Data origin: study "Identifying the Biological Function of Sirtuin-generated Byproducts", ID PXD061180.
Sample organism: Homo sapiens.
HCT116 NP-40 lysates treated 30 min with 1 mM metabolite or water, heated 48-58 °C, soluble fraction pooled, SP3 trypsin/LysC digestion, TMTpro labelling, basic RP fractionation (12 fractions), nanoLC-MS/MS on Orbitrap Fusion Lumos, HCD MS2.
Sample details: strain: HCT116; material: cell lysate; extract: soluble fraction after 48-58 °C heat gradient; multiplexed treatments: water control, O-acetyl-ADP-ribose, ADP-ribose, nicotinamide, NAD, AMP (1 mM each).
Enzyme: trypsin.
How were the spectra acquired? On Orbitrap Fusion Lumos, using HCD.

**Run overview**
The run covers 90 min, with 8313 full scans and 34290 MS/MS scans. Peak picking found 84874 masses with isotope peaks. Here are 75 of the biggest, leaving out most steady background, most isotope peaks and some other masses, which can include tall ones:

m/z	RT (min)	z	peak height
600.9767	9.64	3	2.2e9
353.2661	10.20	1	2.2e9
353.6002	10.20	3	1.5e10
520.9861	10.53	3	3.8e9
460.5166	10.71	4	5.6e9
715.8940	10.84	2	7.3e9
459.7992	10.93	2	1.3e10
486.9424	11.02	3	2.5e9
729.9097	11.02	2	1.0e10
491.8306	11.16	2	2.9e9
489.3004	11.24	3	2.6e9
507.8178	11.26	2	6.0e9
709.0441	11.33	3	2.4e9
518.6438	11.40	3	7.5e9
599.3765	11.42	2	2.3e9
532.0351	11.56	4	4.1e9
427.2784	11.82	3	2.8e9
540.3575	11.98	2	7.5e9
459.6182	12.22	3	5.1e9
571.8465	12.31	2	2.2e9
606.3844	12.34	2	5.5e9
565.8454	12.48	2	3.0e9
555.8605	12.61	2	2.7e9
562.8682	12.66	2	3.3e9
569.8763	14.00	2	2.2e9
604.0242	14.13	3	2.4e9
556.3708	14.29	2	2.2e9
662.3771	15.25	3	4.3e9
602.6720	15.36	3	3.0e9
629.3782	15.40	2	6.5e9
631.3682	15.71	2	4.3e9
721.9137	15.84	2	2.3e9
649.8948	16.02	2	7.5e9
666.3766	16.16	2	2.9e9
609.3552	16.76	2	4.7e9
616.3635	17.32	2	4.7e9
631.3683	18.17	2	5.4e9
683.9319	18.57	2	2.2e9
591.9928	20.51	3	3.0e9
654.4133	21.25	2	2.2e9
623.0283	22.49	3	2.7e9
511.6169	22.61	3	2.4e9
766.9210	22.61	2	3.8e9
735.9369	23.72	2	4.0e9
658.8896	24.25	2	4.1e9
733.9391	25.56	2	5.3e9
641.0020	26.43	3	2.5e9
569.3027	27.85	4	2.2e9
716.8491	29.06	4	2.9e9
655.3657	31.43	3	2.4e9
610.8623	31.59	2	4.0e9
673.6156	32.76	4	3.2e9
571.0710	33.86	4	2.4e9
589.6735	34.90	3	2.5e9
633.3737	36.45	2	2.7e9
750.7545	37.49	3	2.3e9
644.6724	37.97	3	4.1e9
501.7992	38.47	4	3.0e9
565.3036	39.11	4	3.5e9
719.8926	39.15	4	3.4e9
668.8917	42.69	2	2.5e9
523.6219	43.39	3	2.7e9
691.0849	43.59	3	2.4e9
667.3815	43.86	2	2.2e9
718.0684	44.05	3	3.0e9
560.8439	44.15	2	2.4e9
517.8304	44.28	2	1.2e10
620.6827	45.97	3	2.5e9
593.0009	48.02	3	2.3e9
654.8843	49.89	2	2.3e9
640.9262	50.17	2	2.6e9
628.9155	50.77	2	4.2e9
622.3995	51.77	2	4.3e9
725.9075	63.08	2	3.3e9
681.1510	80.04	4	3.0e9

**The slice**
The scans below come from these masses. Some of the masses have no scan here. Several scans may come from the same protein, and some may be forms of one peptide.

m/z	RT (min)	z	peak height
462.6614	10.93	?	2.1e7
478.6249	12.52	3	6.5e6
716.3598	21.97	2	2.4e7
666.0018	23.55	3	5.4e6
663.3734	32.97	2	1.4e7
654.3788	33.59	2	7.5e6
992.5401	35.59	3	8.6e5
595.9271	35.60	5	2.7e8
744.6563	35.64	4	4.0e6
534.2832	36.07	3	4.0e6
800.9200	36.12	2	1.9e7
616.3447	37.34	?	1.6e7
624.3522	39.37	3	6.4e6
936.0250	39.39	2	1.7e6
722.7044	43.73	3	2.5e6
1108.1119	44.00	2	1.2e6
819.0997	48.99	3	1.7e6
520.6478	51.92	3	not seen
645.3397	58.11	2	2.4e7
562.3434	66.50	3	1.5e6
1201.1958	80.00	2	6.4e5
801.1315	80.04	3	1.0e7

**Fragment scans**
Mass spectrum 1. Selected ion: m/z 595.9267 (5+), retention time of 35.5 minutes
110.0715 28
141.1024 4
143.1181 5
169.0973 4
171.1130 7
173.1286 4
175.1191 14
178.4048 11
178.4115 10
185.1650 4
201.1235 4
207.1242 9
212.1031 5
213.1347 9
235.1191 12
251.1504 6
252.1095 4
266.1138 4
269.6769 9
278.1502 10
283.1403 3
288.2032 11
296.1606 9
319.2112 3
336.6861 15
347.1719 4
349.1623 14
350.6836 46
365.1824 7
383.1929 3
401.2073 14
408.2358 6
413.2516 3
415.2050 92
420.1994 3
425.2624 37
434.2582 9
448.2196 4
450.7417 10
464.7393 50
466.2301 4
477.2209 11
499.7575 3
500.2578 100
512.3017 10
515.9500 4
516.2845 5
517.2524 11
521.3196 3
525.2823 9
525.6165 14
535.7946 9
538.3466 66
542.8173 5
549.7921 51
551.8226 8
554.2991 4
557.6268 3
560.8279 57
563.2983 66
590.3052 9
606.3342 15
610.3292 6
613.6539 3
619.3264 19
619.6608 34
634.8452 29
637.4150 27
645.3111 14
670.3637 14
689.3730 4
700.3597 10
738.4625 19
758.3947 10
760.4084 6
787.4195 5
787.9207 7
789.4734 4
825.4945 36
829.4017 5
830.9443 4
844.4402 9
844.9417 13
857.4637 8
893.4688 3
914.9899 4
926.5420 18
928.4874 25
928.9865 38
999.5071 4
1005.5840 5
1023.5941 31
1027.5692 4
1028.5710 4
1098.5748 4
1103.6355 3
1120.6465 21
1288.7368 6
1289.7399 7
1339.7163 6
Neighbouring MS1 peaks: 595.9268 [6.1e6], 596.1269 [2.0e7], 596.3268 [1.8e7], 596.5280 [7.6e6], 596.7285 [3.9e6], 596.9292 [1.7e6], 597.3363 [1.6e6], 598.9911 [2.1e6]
Putative peptide: [TMTpro]-EEHEVAVLGAPHNPAPPTSTVIHIR, 0.99
Ions assigned: 110.0715 [immonium H], 141.1024 [internal AP-CO], 143.1181 [internal VA-CO], 169.0973 [internal AP], 171.1130 [internal VA], 173.1286 [internal TV-CO], 175.1191 [y1], 201.1235 [internal TV], 207.1242 [internal PH-CO], 212.1031 [internal NP], 213.1347 [y3++], 235.1191 [internal PH], 251.1504 [internal IH], 252.1095 [internal HN], 269.6769 [y4++], 278.1502 [internal PPT-H2O], 283.1403 [internal NPA], 288.2032 [y2], 296.1606 [internal PPT], 319.2112 [y5++], 349.1623 [internal PHN], 350.6836 [b3++], 383.1929 [internal PPTS], 408.2358 [y3-NH3], 413.2516 [y7++], 415.2050 [b4++], 420.1994 [internal APHN], 425.2624 [y3], 434.2582 [b1], 464.7393 [b5++], 500.2578 [b6++], 512.3017 [y9++], 517.2524 [internal PHNPA], 521.3196 [y4-NH3], 525.2823 [b12+++], 525.6165 [b12+++ isotope], 538.3466 [y4], 549.7921 [b7++], 551.8226 [y10-H2O++], 560.8279 [y10++], 563.2983 [b2], 606.3342 [b8++], 619.3264 [b15+++], 619.6608 [b15+++ isotope], 634.8452 [b9++], 637.4150 [y5], 670.3637 [b10++], 700.3597 [b3], 738.4625 [y6], 787.4195 [b12++], 787.9207 [b12++ isotope], 825.4945 [y7], 829.4017 [b4], 844.4402 [b13++], 844.9417 [b13++ isotope], 926.5420 [y8], 999.5071 [b6], 1005.5840 [y9-H2O], 1023.5941 [y9], 1098.5748 [b7], 1120.6465 [y10], 1288.7368 [y12], 1289.7399 [y12 isotope], 1339.7163 [b10]

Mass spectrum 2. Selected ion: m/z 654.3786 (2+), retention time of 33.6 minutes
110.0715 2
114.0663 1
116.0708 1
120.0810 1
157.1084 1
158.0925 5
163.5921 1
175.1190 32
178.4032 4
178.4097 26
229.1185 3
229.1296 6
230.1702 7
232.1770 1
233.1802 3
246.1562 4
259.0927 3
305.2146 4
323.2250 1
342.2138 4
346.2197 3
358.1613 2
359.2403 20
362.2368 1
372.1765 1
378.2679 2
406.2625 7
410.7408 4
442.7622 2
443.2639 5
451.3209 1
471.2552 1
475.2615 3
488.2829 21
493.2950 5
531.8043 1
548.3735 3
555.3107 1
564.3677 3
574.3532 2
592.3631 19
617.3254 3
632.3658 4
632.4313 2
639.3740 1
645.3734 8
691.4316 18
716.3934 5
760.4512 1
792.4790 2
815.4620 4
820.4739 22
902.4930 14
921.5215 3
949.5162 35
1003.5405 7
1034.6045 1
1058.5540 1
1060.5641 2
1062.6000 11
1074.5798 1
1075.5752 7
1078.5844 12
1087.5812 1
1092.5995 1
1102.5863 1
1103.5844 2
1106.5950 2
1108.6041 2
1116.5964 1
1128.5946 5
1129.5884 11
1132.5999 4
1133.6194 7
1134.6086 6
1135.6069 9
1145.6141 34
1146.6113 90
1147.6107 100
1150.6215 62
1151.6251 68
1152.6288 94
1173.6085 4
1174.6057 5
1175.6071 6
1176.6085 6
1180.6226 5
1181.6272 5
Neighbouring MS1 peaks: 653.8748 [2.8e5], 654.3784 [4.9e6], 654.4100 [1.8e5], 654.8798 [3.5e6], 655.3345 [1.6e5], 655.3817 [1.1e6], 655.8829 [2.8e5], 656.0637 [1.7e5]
Putative peptide: [TMTpro]-TSVVEELAR, 0.99
Ions assigned: 157.1084 [y1-H2O], 158.0925 [y1-NH3], 175.1190 [y1], 229.1296 [y2-NH3], 246.1562 [y2], 305.2146 [intact tag], 342.2138 [y3-NH3], 358.1613 [internal VEE], 359.2403 [y3], 372.1765 [internal EEL], 378.2679 [a1], 406.2625 [b1], 471.2552 [y4-NH3], 488.2829 [y4], 493.2950 [b2], 564.3677 [a3], 574.3532 [b3-H2O], 592.3631 [b3], 617.3254 [y5], 645.3734 [parent-H2O++], 691.4316 [b4], 716.3934 [y6], 792.4790 [a5], 815.4620 [y7], 820.4739 [b5], 902.4930 [y8], 921.5215 [a6], 949.5162 [b6], 1034.6045 [a7], 1062.6000 [b7]

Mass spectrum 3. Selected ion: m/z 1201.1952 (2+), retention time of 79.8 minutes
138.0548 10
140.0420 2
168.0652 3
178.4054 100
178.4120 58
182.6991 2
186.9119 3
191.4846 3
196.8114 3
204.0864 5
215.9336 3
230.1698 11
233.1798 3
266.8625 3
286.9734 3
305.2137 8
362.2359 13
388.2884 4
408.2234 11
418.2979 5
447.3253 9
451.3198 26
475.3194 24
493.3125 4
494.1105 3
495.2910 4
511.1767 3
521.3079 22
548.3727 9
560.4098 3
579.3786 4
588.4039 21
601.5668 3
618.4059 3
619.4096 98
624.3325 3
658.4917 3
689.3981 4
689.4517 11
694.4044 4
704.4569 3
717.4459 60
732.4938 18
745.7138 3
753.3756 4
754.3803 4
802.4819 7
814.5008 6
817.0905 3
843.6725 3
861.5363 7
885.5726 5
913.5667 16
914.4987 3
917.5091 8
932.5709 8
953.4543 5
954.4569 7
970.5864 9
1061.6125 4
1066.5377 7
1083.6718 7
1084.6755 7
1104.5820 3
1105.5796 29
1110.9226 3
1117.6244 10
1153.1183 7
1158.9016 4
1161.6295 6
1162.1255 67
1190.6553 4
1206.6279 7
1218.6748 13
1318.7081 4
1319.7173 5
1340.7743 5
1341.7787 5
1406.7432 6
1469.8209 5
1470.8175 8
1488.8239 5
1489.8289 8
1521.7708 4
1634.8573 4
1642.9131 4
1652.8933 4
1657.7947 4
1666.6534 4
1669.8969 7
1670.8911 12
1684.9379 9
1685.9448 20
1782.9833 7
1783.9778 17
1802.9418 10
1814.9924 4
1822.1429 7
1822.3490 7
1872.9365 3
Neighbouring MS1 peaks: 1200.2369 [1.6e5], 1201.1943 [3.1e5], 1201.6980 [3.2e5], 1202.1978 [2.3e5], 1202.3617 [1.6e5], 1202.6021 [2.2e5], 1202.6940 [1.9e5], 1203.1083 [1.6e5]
Putative peptide: [TMTpro]-GILEPVGLQEEAELPAK[TMTpro], 0.99
Ions assigned: 305.2137 [intact tag], 362.2359 [b1], 447.3253 [a2], 451.3198 [y1], 475.3194 [b2], 495.2910 [internal PVGLQ], 560.4098 [a3], 588.4039 [b3], 619.4096 [y3], 624.3325 [internal PVGLQE], 689.4517 [a4], 717.4459 [b4], 732.4938 [y4], 814.5008 [b5], 861.5363 [y5], 885.5726 [a6], 913.5667 [b6], 932.5709 [y6], 970.5864 [b7], 1061.6125 [y7], 1083.6718 [b8], 1084.6755 [b8 isotope], 1190.6553 [y8], 1318.7081 [y9], 1319.7173 [y9 isotope], 1340.7743 [b10], 1341.7787 [b10 isotope], 1469.8209 [b11], 1470.8175 [y11-H2O], 1488.8239 [y11], 1489.8289 [y11 isotope], 1669.8969 [b13], 1670.8911 [b13 isotope], 1684.9379 [y13], 1782.9833 [b14]

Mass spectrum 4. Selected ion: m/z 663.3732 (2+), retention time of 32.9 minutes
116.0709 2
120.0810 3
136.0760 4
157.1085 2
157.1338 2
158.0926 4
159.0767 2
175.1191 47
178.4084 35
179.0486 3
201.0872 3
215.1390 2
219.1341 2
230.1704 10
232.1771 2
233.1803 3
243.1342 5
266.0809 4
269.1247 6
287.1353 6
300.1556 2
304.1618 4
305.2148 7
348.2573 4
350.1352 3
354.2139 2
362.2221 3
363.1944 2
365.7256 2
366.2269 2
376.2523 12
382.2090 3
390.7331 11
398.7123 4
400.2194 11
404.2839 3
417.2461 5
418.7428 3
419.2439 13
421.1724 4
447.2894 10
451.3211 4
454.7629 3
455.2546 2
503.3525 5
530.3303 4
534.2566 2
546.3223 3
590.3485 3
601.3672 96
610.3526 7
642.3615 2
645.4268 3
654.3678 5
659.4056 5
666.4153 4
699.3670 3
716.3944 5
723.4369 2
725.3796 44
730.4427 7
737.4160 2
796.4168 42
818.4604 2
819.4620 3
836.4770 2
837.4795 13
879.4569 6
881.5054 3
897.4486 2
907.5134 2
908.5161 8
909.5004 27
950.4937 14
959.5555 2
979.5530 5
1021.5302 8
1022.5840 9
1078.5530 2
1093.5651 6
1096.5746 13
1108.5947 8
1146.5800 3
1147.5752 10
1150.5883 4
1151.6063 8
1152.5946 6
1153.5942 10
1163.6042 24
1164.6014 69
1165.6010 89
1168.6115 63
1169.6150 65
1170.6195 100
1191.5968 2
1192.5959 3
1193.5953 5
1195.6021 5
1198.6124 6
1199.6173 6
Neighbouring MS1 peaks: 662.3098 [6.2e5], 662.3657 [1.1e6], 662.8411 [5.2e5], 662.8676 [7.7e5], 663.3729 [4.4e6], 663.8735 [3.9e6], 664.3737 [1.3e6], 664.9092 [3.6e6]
Putative peptide: [TMTpro]-AAYDAILER, 0.99
Ions assigned: 136.0760 [immonium Y], 157.1085 [y1-H2O], 158.0926 [y1-NH3], 175.1191 [y1], 287.1353 [y2-NH3], 300.1556 [internal DAI], 304.1618 [y2], 305.2148 [intact tag], 348.2573 [a1], 350.1352 [internal AYD], 376.2523 [b1], 400.2194 [y3-NH3], 417.2461 [y3], 421.1724 [internal AYDA], 447.2894 [b2], 530.3303 [y4], 601.3672 [y5], 610.3526 [b3], 654.3678 [parent-H2O++], 699.3670 [y6-NH3], 716.3944 [y6], 725.3796 [b4], 796.4168 [b5], 879.4569 [y7], 881.5054 [a6], 909.5004 [b6], 950.4937 [y8], 1022.5840 [b7]

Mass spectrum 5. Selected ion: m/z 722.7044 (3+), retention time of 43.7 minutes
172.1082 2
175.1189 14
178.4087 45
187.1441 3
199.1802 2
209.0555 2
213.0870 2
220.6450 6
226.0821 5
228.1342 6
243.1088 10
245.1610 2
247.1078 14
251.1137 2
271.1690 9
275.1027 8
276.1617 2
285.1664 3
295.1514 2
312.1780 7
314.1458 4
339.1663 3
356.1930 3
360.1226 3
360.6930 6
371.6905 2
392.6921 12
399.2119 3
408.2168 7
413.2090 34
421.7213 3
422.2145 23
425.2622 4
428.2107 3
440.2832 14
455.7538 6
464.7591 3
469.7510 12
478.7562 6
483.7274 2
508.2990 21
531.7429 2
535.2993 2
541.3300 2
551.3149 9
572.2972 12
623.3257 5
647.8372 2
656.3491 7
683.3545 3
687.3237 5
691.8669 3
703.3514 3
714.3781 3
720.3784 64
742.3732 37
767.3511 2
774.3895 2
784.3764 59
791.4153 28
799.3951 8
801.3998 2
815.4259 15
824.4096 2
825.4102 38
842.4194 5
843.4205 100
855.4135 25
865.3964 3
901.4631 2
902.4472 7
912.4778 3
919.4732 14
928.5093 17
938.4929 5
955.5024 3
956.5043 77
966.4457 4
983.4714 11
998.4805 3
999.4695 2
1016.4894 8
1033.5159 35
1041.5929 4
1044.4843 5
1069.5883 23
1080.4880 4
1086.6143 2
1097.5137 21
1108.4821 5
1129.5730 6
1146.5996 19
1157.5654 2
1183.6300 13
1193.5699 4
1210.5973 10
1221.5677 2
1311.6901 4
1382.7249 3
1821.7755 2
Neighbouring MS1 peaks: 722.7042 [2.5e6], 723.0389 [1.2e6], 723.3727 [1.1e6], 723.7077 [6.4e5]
Putative peptide: [TMTpro]-Q[Ammonia-loss]YYTLLNQAPDM[Oxidation]LHR, 0.70; alternatively none of these, 0.30
Ions assigned: 175.1189 [y1], 213.0870 [internal PD], 228.1342 [internal LN], 243.1088 [internal NQ], 295.1514 [y2-NH3], 312.1780 [y2], 314.1458 [internal NQA], 356.1930 [internal LNQ], 360.1226 [internal PDM[Oxidation]], 360.6930 [y6-CH4SO++], 392.6921 [y6++], 425.2622 [y3], 428.2107 [y7++], 483.7274 [y8-NH3++], 508.2990 [y4-CH4SO], 551.3149 [a2], 572.2972 [y4], 623.3257 [y5-CH4SO], 687.3237 [y5], 714.3781 [a3], 720.3784 [y6-CH4SO], 742.3732 [b3], 767.3511 [y6-NH3], 784.3764 [y6], 791.4153 [y7-CH4SO], 815.4259 [a4], 825.4102 [b4-H2O], 843.4205 [b4], 855.4135 [y7], 919.4732 [y8-CH4SO], 928.5093 [a5], 938.4929 [b5-H2O], 956.5043 [b5], 966.4457 [y8-NH3], 983.4714 [y8], 1033.5159 [y9-CH4SO], 1041.5929 [a6], 1069.5883 [b6], 1080.4880 [y9-NH3], 1097.5137 [y9], 1146.5996 [y10-CH4SO], 1183.6300 [b7], 1193.5699 [y10-NH3], 1210.5973 [y10], 1311.6901 [b8], 1382.7249 [b9]

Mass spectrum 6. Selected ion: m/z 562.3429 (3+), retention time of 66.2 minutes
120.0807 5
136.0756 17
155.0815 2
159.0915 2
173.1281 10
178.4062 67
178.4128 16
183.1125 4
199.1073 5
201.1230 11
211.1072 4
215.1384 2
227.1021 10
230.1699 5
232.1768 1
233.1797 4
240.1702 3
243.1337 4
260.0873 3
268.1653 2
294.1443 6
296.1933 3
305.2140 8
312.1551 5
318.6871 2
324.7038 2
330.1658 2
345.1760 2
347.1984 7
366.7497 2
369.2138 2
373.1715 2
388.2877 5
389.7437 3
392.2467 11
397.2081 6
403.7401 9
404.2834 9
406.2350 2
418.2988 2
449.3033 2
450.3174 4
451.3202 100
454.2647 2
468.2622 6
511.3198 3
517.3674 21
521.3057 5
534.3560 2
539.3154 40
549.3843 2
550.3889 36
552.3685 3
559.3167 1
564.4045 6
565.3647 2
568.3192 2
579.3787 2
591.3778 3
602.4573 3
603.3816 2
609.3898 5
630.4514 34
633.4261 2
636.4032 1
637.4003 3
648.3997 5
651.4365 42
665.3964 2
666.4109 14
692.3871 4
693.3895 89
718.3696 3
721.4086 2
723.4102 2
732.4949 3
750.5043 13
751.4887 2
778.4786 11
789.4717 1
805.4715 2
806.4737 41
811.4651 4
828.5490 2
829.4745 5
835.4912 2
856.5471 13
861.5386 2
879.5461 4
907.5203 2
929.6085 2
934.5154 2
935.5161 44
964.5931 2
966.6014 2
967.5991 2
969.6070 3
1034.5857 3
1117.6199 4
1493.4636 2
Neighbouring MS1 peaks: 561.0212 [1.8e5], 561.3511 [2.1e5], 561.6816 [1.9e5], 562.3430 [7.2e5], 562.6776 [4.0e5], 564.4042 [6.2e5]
Putative peptide: [TMTpro]-VMLTGESLVK[TMTpro], 0.80; alternatively none of these, 0.20
Ions assigned: 305.2140 [intact tag], 312.1551 [internal ESL-H2O], 330.1658 [internal ESL], 366.7497 [y4-H2O++], 404.2834 [b1], 451.3202 [y1], 550.3889 [y2], 648.3997 [b3], 732.4949 [y4-H2O], 750.5043 [y4], 778.4786 [a5], 806.4737 [b5], 861.5386 [y5-H2O], 879.5461 [y5], 907.5203 [a6], 935.5161 [b6], 1117.6199 [b8-H2O]

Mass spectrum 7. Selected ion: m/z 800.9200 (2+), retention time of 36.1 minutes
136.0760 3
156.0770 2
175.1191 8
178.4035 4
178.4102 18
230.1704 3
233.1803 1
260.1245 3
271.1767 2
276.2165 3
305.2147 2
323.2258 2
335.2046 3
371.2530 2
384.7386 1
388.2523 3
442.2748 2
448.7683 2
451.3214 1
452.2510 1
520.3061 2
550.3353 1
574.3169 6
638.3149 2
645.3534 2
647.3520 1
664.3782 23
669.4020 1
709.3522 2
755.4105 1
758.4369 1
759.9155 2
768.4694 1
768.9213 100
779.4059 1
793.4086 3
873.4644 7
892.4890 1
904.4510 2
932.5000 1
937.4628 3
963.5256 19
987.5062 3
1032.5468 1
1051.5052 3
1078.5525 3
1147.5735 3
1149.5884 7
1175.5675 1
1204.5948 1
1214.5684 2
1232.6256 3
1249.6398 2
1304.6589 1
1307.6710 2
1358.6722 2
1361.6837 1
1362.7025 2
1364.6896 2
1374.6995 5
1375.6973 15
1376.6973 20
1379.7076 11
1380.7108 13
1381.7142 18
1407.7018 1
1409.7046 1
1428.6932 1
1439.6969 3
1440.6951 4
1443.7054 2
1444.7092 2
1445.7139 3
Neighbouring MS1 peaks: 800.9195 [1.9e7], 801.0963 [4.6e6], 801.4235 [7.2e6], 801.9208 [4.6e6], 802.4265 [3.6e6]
Putative peptide: [TMTpro]-M[Oxidation]ADALDNYVIR, 0.99
Ions assigned: 136.0760 [immonium Y], 175.1191 [y1], 271.1767 [y2-NH3], 305.2147 [intact tag], 452.2510 [b1], 550.3353 [y4], 574.3169 [b3-CH4SO], 638.3149 [b3], 645.3534 [b4-CH4SO], 647.3520 [y5-NH3], 664.3782 [y5], 709.3522 [b4], 758.4369 [b5-CH4SO], 768.9213 [parent-CH4SO++], 779.4059 [y6], 873.4644 [b6-CH4SO], 892.4890 [y7], 937.4628 [b6], 963.5256 [y8], 987.5062 [b7-CH4SO], 1051.5052 [b7], 1078.5525 [y9], 1149.5884 [y10], 1214.5684 [b8], 1249.6398 [b9-CH4SO], 1409.7046 [b10-NH3]

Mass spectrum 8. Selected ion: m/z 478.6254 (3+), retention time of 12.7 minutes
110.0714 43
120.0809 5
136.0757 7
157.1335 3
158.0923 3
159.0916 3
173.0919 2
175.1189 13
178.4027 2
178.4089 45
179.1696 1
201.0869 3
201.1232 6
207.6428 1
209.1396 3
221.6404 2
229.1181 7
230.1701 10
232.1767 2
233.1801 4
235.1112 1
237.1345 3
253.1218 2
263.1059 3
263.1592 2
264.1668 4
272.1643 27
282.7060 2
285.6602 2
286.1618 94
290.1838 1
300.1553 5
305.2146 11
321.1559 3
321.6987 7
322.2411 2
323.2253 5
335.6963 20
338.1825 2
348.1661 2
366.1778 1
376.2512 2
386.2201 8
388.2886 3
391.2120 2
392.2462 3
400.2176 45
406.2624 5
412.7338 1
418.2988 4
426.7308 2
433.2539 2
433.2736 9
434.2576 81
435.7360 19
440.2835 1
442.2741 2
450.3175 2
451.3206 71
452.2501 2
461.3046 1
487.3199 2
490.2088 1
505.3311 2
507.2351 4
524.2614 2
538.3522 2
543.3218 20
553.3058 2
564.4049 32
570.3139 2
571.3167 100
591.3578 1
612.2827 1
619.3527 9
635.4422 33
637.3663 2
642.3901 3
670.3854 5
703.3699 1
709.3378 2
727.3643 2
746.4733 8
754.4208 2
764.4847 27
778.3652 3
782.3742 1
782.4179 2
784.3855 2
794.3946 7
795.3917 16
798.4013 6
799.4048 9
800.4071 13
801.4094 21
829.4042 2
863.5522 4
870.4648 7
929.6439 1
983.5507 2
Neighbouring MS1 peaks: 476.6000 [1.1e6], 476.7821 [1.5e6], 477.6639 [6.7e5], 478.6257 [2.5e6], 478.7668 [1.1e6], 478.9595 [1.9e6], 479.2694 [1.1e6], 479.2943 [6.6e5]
Putative peptide: [TMTpro]-EHVEAIK[TMTpro], 0.99
Ions assigned: 110.0714 [immonium H], 173.0919 [internal EA-CO], 201.0869 [internal EA], 201.1232 [internal VE-CO], 209.1396 [internal HV-CO], 229.1181 [internal VE], 237.1345 [internal HV], 282.7060 [y2++], 286.1618 [b2++], 300.1553 [internal VEA], 305.2146 [intact tag], 335.6963 [b3++], 348.1661 [internal HVE-H2O], 366.1778 [internal HVE], 391.2120 [b4-H2O++], 400.2176 [b4++], 406.2624 [a1], 426.7308 [b5-H2O++], 434.2576 [b1], 435.7360 [b5++], 451.3206 [y1], 543.3218 [a2], 553.3058 [b2-H2O], 564.4049 [y2], 571.3167 [b2], 635.4422 [y3], 642.3901 [a3], 670.3854 [b3], 746.4733 [y4-H2O], 764.4847 [y4], 863.5522 [y5], 870.4648 [b5], 983.5507 [b6]

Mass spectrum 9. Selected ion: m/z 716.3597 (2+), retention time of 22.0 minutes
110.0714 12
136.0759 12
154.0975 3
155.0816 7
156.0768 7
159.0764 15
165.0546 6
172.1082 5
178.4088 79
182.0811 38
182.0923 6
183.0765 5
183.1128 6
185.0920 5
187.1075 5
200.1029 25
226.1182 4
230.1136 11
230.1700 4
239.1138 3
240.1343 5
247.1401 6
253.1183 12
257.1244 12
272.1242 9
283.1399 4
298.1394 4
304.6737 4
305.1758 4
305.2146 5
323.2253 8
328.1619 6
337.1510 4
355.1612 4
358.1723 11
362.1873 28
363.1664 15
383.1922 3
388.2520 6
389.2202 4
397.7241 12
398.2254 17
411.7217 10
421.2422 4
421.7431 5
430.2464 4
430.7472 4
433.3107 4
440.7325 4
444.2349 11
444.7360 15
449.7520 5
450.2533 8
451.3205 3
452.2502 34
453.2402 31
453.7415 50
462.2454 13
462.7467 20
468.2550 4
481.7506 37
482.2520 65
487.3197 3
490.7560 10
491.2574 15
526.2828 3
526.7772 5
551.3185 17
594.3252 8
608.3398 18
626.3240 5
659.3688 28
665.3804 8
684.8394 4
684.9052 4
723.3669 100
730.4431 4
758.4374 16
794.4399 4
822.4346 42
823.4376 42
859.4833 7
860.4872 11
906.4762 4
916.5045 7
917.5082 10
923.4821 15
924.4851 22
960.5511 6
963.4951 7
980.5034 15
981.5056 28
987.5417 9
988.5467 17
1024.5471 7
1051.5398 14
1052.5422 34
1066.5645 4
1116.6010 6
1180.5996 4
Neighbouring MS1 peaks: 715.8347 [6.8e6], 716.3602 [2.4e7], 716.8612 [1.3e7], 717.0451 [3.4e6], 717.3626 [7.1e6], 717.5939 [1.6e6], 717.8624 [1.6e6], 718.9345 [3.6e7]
Putative peptide: [TMTpro]-M[Oxidation]VGDVTGAQAY, 0.99
Ions assigned: 136.0759 [immonium Y], 182.0811 [y1], 230.1136 [internal TGA], 253.1183 [y2], 257.1244 [internal GAQ], 272.1242 [internal VGD], 305.2146 [intact tag], 328.1619 [internal GAQA], 358.1723 [internal TGAQ], 363.1664 [y3-H2O], 452.2502 [b1], 487.3197 [b2-CH4SO], 551.3185 [b2], 608.3398 [b3], 659.3688 [b4-CH4SO], 723.3669 [b4], 758.4374 [b5-CH4SO], 794.4399 [a5], 822.4346 [b5], 823.4376 [b5 isotope], 859.4833 [b6-CH4SO], 916.5045 [b7-CH4SO], 923.4821 [b6], 980.5034 [b7], 987.5417 [b8-CH4SO], 1051.5398 [b8]

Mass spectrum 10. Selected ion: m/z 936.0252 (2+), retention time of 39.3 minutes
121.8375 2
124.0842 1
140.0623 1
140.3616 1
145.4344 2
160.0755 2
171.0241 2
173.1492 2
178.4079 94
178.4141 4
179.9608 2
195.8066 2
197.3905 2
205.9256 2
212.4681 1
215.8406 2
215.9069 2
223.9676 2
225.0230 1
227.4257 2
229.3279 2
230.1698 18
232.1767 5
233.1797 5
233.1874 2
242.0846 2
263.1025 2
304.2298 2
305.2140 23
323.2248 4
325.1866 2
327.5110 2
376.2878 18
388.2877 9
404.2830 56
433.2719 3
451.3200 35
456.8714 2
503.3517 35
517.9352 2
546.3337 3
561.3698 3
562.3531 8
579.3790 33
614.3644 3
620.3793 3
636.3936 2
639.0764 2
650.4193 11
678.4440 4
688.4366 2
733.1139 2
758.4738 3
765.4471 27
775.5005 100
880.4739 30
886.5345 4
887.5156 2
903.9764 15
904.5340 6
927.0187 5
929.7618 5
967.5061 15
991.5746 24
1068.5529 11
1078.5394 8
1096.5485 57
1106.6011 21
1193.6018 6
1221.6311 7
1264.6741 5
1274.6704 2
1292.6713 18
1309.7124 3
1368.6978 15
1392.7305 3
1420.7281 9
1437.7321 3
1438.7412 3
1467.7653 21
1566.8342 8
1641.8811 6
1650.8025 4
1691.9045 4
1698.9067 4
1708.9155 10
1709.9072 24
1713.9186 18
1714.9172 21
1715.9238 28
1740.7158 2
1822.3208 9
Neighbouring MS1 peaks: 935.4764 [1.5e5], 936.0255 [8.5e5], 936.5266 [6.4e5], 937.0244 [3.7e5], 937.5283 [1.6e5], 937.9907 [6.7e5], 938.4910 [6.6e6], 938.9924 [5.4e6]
Putative peptide: [TMTpro]-VVFDDSEPVQK[TMTpro], 0.99
Ions assigned: 263.1025 [internal FD], 305.2140 [intact tag], 325.1866 [internal PVQ], 376.2878 [a1], 404.2830 [b1], 451.3200 [y1], 503.3517 [b2], 561.3698 [y2-H2O], 562.3531 [y2-NH3], 579.3790 [y2], 650.4193 [b3], 678.4440 [y3], 758.4738 [y4-NH3], 765.4471 [b4], 775.5005 [y4], 880.4739 [b5], 886.5345 [y5-H2O], 887.5156 [y5-NH3], 904.5340 [y5], 927.0187 [parent-H2O++], 967.5061 [b6], 991.5746 [y6], 1068.5529 [a7], 1078.5394 [b7-H2O], 1096.5485 [b7], 1106.6011 [y7], 1193.6018 [b8], 1221.6311 [y8], 1264.6741 [a9], 1274.6704 [b9-H2O], 1292.6713 [b9], 1368.6978 [y9], 1392.7305 [a10], 1420.7281 [b10], 1467.7653 [y10]

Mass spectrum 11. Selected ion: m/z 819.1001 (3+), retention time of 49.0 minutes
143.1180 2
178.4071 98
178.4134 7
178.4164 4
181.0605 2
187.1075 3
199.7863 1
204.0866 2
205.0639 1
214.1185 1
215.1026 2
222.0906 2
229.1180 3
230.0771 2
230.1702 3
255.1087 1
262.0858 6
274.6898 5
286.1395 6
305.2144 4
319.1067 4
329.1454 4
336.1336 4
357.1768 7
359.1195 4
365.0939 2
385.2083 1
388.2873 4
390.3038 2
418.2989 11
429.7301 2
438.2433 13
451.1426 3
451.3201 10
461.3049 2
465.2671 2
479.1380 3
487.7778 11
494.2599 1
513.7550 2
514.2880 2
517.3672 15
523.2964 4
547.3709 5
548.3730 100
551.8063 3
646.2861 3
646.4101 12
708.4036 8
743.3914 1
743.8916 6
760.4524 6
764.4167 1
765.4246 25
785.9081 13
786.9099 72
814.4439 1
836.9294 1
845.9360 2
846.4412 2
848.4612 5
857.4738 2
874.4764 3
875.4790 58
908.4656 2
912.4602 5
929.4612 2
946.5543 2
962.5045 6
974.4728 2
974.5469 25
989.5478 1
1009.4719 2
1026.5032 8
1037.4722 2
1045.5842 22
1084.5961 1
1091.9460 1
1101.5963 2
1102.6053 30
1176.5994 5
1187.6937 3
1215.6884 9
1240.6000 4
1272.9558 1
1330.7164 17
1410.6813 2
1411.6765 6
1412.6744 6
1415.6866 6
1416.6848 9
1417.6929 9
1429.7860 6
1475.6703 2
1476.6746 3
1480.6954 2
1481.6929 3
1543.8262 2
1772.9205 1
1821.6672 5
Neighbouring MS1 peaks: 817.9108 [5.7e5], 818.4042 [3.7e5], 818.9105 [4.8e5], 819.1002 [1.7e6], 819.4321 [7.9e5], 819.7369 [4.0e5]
Putative peptide: [TMTpro]-LVENDVAGIDVNM[Oxidation]GC[Carbamidomethyl]PK[TMTpro], 0.99
Ions assigned: 187.1075 [internal DV-CO], 205.0639 [internal M[Oxidation]G], 214.1185 [internal VN], 215.1026 [internal DV], 229.1180 [internal VE], 230.0771 [internal ND], 262.0858 [internal NM[Oxidation]], 274.6898 [y2++], 286.1395 [internal DVA], 305.2144 [intact tag], 319.1067 [internal NM[Oxidation]G], 329.1454 [internal NDV], 357.1768 [internal AGID], 359.1195 [internal END], 365.0939 [internal M[Oxidation]GC[Carbamidomethyl]], 385.2083 [internal GIDV], 390.3038 [a1], 418.2989 [b1], 451.3201 [y1], 479.1380 [internal NM[Oxidation]GC[Carbamidomethyl]], 513.7550 [y6++], 517.3672 [b2], 548.3730 [y2], 646.4101 [b3], 708.4036 [y3], 760.4524 [b4], 765.4246 [y4], 848.4612 [y5-CH4SO], 857.4738 [b5-H2O], 875.4790 [b5], 912.4602 [y5], 946.5543 [a6], 962.5045 [y6-CH4SO], 974.5469 [b6], 1009.4719 [y6-NH3], 1026.5032 [y6], 1045.5842 [b7], 1084.5961 [b8-H2O], 1102.6053 [b8], 1176.5994 [y8-CH4SO], 1187.6937 [a9], 1215.6884 [b9], 1240.6000 [y8], 1330.7164 [b10], 1429.7860 [b11], 1543.8262 [b12]

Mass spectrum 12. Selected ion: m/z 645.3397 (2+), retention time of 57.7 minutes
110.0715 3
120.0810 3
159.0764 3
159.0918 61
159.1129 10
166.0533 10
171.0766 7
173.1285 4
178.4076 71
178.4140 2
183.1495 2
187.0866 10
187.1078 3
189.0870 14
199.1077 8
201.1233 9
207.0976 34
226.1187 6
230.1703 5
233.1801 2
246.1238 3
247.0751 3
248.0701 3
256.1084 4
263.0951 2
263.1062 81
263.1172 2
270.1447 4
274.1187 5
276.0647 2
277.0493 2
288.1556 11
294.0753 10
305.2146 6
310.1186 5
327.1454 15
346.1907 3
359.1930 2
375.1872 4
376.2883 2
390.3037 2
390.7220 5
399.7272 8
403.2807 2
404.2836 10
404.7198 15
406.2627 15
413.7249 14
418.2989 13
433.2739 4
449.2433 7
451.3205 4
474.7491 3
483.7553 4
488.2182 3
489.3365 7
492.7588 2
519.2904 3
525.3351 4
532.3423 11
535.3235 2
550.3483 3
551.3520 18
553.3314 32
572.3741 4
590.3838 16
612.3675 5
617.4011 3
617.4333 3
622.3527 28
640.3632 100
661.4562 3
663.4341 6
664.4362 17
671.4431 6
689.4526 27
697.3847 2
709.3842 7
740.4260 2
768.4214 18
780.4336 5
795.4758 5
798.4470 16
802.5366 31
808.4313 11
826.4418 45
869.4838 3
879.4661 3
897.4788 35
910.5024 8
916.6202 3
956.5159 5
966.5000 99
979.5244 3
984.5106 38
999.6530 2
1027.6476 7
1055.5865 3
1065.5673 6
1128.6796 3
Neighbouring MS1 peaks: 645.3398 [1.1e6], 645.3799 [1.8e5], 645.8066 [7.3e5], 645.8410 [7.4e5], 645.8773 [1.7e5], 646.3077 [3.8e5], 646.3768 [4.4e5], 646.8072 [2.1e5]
Putative peptide: [TMTpro]-TFSWASVTS, 0.99
Ions assigned: 120.0810 [immonium F], 159.0764 [internal AS], 159.0918 [immonium W], 159.1129 [internal SV-CO], 173.1285 [internal VT-CO], 187.1078 [internal SV], 189.0870 [y2-H2O], 201.1233 [internal VT], 207.0976 [y2], 246.1238 [internal SW-CO], 256.1084 [internal SW-H2O], 274.1187 [internal SW], 288.1556 [y3-H2O], 305.2146 [intact tag], 359.1930 [internal ASVT], 375.1872 [y4-H2O], 406.2627 [b1], 525.3351 [a2], 535.3235 [b2-H2O], 553.3314 [b2], 612.3675 [a3], 622.3527 [b3-H2O], 640.3632 [b3], 798.4470 [a4], 808.4313 [b4-H2O], 826.4418 [b4], 869.4838 [a5], 879.4661 [b5-H2O], 897.4788 [b5], 956.5159 [a6], 966.5000 [b6-H2O], 984.5106 [b6], 1065.5673 [b7-H2O]

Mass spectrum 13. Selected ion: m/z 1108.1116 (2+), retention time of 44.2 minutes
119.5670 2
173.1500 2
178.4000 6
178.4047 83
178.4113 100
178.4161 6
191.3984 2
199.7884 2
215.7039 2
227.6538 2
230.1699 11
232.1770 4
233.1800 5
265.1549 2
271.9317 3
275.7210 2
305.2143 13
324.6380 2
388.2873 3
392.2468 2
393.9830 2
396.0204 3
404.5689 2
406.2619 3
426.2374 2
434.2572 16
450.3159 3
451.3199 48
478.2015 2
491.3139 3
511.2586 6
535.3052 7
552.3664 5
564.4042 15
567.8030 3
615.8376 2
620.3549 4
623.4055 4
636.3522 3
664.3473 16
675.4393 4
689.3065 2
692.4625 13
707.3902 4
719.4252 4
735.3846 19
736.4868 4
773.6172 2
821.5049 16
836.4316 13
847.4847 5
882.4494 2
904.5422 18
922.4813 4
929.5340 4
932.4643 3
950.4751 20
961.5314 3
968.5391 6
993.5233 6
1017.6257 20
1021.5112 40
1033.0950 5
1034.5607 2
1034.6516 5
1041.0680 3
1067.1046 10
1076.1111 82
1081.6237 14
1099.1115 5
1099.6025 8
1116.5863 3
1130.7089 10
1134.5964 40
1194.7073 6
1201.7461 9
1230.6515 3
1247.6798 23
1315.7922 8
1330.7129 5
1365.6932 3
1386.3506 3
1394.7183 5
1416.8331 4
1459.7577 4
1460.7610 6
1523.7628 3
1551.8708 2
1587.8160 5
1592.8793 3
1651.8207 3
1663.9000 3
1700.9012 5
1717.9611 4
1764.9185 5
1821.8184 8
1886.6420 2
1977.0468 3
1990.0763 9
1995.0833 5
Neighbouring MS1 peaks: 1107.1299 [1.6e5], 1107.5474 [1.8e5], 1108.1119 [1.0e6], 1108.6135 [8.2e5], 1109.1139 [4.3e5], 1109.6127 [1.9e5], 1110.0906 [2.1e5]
Putative peptide: [TMTpro]-ETEATNAILM[Oxidation]EQIK[TMTpro], 0.99
Ions assigned: 305.2143 [intact tag], 406.2619 [a1], 434.2572 [b1], 451.3199 [y1], 535.3052 [b2], 564.4042 [y2], 636.3522 [a3], 664.3473 [b3], 675.4393 [y3-NH3], 692.4625 [y3], 707.3902 [a4], 735.3846 [b4], 821.5049 [y4], 836.4316 [b5], 904.5422 [y5-CH4SO], 922.4813 [a6], 932.4643 [b6-H2O], 950.4751 [b6], 968.5391 [y5], 993.5233 [a7], 1017.6257 [y6-CH4SO], 1021.5112 [b7], 1076.1111 [parent-CH4SO++], 1081.6237 [y6], 1099.1115 [parent-H2O++], 1099.6025 [parent-NH3++], 1116.5863 [b8-H2O], 1130.7089 [y7-CH4SO], 1134.5964 [b8], 1194.7073 [y7], 1201.7461 [y8-CH4SO], 1230.6515 [b9-NH3], 1247.6798 [b9], 1315.7922 [y9-CH4SO], 1330.7129 [b10-CH4SO], 1394.7183 [b10], 1416.8331 [y10-CH4SO], 1459.7577 [b11-CH4SO], 1460.7610 [b11-CH4SO isotope], 1523.7628 [b11], 1551.8708 [y11], 1587.8160 [b12-CH4SO], 1651.8207 [b12], 1663.9000 [y12-NH3], 1700.9012 [b13-CH4SO], 1717.9611 [y13-CH4SO]

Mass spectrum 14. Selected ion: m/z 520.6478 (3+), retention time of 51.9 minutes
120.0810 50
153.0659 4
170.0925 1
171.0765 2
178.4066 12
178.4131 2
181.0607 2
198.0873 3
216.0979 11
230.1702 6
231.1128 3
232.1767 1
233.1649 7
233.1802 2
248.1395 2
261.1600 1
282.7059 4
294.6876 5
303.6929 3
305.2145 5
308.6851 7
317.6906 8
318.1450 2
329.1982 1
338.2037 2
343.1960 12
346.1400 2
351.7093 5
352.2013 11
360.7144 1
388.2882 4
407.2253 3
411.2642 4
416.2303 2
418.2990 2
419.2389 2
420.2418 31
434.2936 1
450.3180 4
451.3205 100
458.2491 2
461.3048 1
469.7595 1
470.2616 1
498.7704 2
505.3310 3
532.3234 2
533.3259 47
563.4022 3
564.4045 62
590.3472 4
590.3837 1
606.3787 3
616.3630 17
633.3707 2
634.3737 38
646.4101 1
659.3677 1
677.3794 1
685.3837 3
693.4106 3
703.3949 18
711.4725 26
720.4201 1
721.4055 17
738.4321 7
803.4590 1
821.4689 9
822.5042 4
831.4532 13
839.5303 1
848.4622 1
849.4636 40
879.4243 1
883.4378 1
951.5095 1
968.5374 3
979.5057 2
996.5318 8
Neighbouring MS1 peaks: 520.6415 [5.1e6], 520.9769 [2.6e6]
Putative peptide: [TMTpro]-DLTSQFLK[TMTpro], 0.99
Ions assigned: 120.0810 [immonium F], 198.0873 [internal SQ-H2O], 216.0979 [internal SQ], 233.1649 [internal FL-CO], 261.1600 [internal FL], 282.7059 [y2++], 305.2145 [intact tag], 420.2418 [b1], 434.2936 [y1-NH3], 451.3205 [y1], 505.3310 [a2], 533.3259 [b2], 564.4045 [y2], 606.3787 [a3], 616.3630 [b3-H2O], 634.3737 [b3], 693.4106 [a4], 703.3949 [b4-H2O], 711.4725 [y3], 721.4055 [b4], 821.4689 [a5], 822.5042 [y4-NH3], 831.4532 [b5-H2O], 839.5303 [y4], 849.4636 [b5], 968.5374 [a6], 979.5057 [b6-NH3], 996.5318 [b6]

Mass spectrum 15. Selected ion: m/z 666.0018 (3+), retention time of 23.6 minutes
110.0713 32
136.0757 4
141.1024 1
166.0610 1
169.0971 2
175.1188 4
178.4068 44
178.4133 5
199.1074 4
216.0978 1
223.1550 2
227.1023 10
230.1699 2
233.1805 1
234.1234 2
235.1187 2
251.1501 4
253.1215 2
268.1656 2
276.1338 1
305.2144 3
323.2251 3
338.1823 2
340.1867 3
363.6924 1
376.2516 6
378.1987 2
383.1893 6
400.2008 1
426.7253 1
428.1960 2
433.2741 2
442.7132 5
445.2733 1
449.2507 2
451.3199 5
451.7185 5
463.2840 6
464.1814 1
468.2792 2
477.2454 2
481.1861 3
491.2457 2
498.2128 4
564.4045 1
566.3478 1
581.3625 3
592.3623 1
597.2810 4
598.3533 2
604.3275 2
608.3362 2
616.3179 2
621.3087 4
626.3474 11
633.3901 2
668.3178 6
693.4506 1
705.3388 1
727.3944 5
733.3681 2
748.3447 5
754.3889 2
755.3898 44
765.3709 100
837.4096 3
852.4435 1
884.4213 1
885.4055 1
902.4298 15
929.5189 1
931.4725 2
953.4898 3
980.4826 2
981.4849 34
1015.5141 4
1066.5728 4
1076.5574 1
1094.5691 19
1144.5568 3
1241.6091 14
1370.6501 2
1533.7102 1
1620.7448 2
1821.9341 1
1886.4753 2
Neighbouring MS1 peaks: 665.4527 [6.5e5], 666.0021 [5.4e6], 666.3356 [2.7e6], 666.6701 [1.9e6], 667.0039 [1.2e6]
Putative peptide: [TMTpro]-ASYEPELHPAVC[Carbamidomethyl]YR, 0.99
Ions assigned: 110.0713 [immonium H], 136.0757 [immonium Y], 141.1024 [internal PA-CO], 169.0971 [internal PA], 175.1188 [y1], 199.1074 [internal EP-CO], 223.1550 [internal LH-CO], 227.1023 [internal EP], 235.1187 [internal HP], 251.1501 [internal LH], 268.1656 [internal PAV], 305.2144 [intact tag], 338.1823 [y2], 340.1867 [internal PEL], 376.2516 [b1], 383.1893 [y6++], 428.1960 [internal PAVC[Carbamidomethyl]], 445.2733 [b2-H2O], 451.7185 [y7++], 463.2840 [b2], 477.2454 [internal PELH], 481.1861 [y3-NH3], 498.2128 [y3], 597.2810 [y4], 598.3533 [a3], 608.3362 [b3-H2O], 616.3179 [b8++], 621.3087 [y10++], 626.3474 [b3], 668.3178 [y5], 727.3944 [a4], 748.3447 [y6-NH3], 755.3898 [b4], 765.3709 [y6], 852.4435 [b5], 885.4055 [y7-NH3], 902.4298 [y7], 953.4898 [a6], 981.4849 [b6], 1015.5141 [y8], 1066.5728 [a7], 1076.5574 [b7-H2O], 1094.5691 [b7], 1144.5568 [y9], 1241.6091 [y10], 1370.6501 [y11], 1533.7102 [y12], 1620.7448 [y13]

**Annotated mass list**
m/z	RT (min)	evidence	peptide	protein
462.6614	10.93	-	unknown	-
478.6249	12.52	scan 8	[TMTpro]-EHVEAIK[TMTpro]	ZWINT
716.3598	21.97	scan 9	[TMTpro]-M[Oxidation]VGDVTGAQAY	IFITM3 (or a close relative)
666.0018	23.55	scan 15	[TMTpro]-ASYEPELHPAVC[Carbamidomethyl]YR	TBPL1
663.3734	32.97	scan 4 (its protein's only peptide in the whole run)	[TMTpro]-AAYDAILER	MAPK8 (rests on one peptide)
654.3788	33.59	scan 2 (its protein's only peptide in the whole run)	[TMTpro]-TSVVEELAR	MAN2B2 (rests on one peptide)
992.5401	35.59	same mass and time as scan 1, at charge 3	[TMTpro]-EEHEVAVLGAPHNPAPPTSTVIHIR	IFITM3
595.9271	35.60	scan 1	[TMTpro]-EEHEVAVLGAPHNPAPPTSTVIHIR	IFITM3
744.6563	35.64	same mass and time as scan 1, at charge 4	[TMTpro]-EEHEVAVLGAPHNPAPPTSTVIHIR	IFITM3
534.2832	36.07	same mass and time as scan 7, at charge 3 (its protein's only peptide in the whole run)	[TMTpro]-M[Oxidation]ADALDNYVIR	PCCA (rests on one peptide)
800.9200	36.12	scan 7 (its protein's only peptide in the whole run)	[TMTpro]-M[Oxidation]ADALDNYVIR	PCCA (rests on one peptide)
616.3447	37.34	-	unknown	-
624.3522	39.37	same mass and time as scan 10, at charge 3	[TMTpro]-VVFDDSEPVQK[TMTpro]	G3BP1
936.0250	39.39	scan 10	[TMTpro]-VVFDDSEPVQK[TMTpro]	G3BP1
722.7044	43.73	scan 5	[TMTpro]-Q[Ammonia-loss]YYTLLNQAPDM[Oxidation]LHR (uncertain)	G3BP1, if the peptide is right
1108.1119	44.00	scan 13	[TMTpro]-ETEATNAILM[Oxidation]EQIK[TMTpro]	GCC2
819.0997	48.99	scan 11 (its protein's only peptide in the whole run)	[TMTpro]-LVENDVAGIDVNM[Oxidation]GC[Carbamidomethyl]PK[TMTpro]	DUS2 (rests on one peptide)
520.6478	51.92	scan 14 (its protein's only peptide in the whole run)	[TMTpro]-DLTSQFLK[TMTpro]	NIBAN1 (rests on one peptide)
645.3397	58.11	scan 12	[TMTpro]-TFSWASVTS	G3BP1
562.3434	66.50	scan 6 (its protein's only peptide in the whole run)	[TMTpro]-VMLTGESLVK[TMTpro] (uncertain)	PDE4DIP, if the peptide is right (rests on one peptide)
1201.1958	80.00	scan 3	[TMTpro]-GILEPVGLQEEAELPAK[TMTpro]	ZWINT
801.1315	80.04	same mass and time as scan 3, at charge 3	[TMTpro]-GILEPVGLQEEAELPAK[TMTpro]	ZWINT

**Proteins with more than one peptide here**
- Scans 1 and 9: 2 peptides of Interferon-induced transmembrane protein 3 (IFITM3, Q01628). These scans cover residues 25-49 and 89-99 of its 133 residues. 1 of the peptides could also come from a close relative.
- Scans 3 and 8: 2 peptides of Outer kinetochore KNL1 complex subunit ZWINT (ZWINT, O95229). These scans cover residues 21-37 and 105-111 of its 277 residues.
- Scans 10 and 12: 2 peptides of Ras GTPase-activating protein-binding protein 1 (G3BP1, Q13283). These scans cover residues 248-256 and 383-393 of its 466 residues. Scan 5 may belong here too.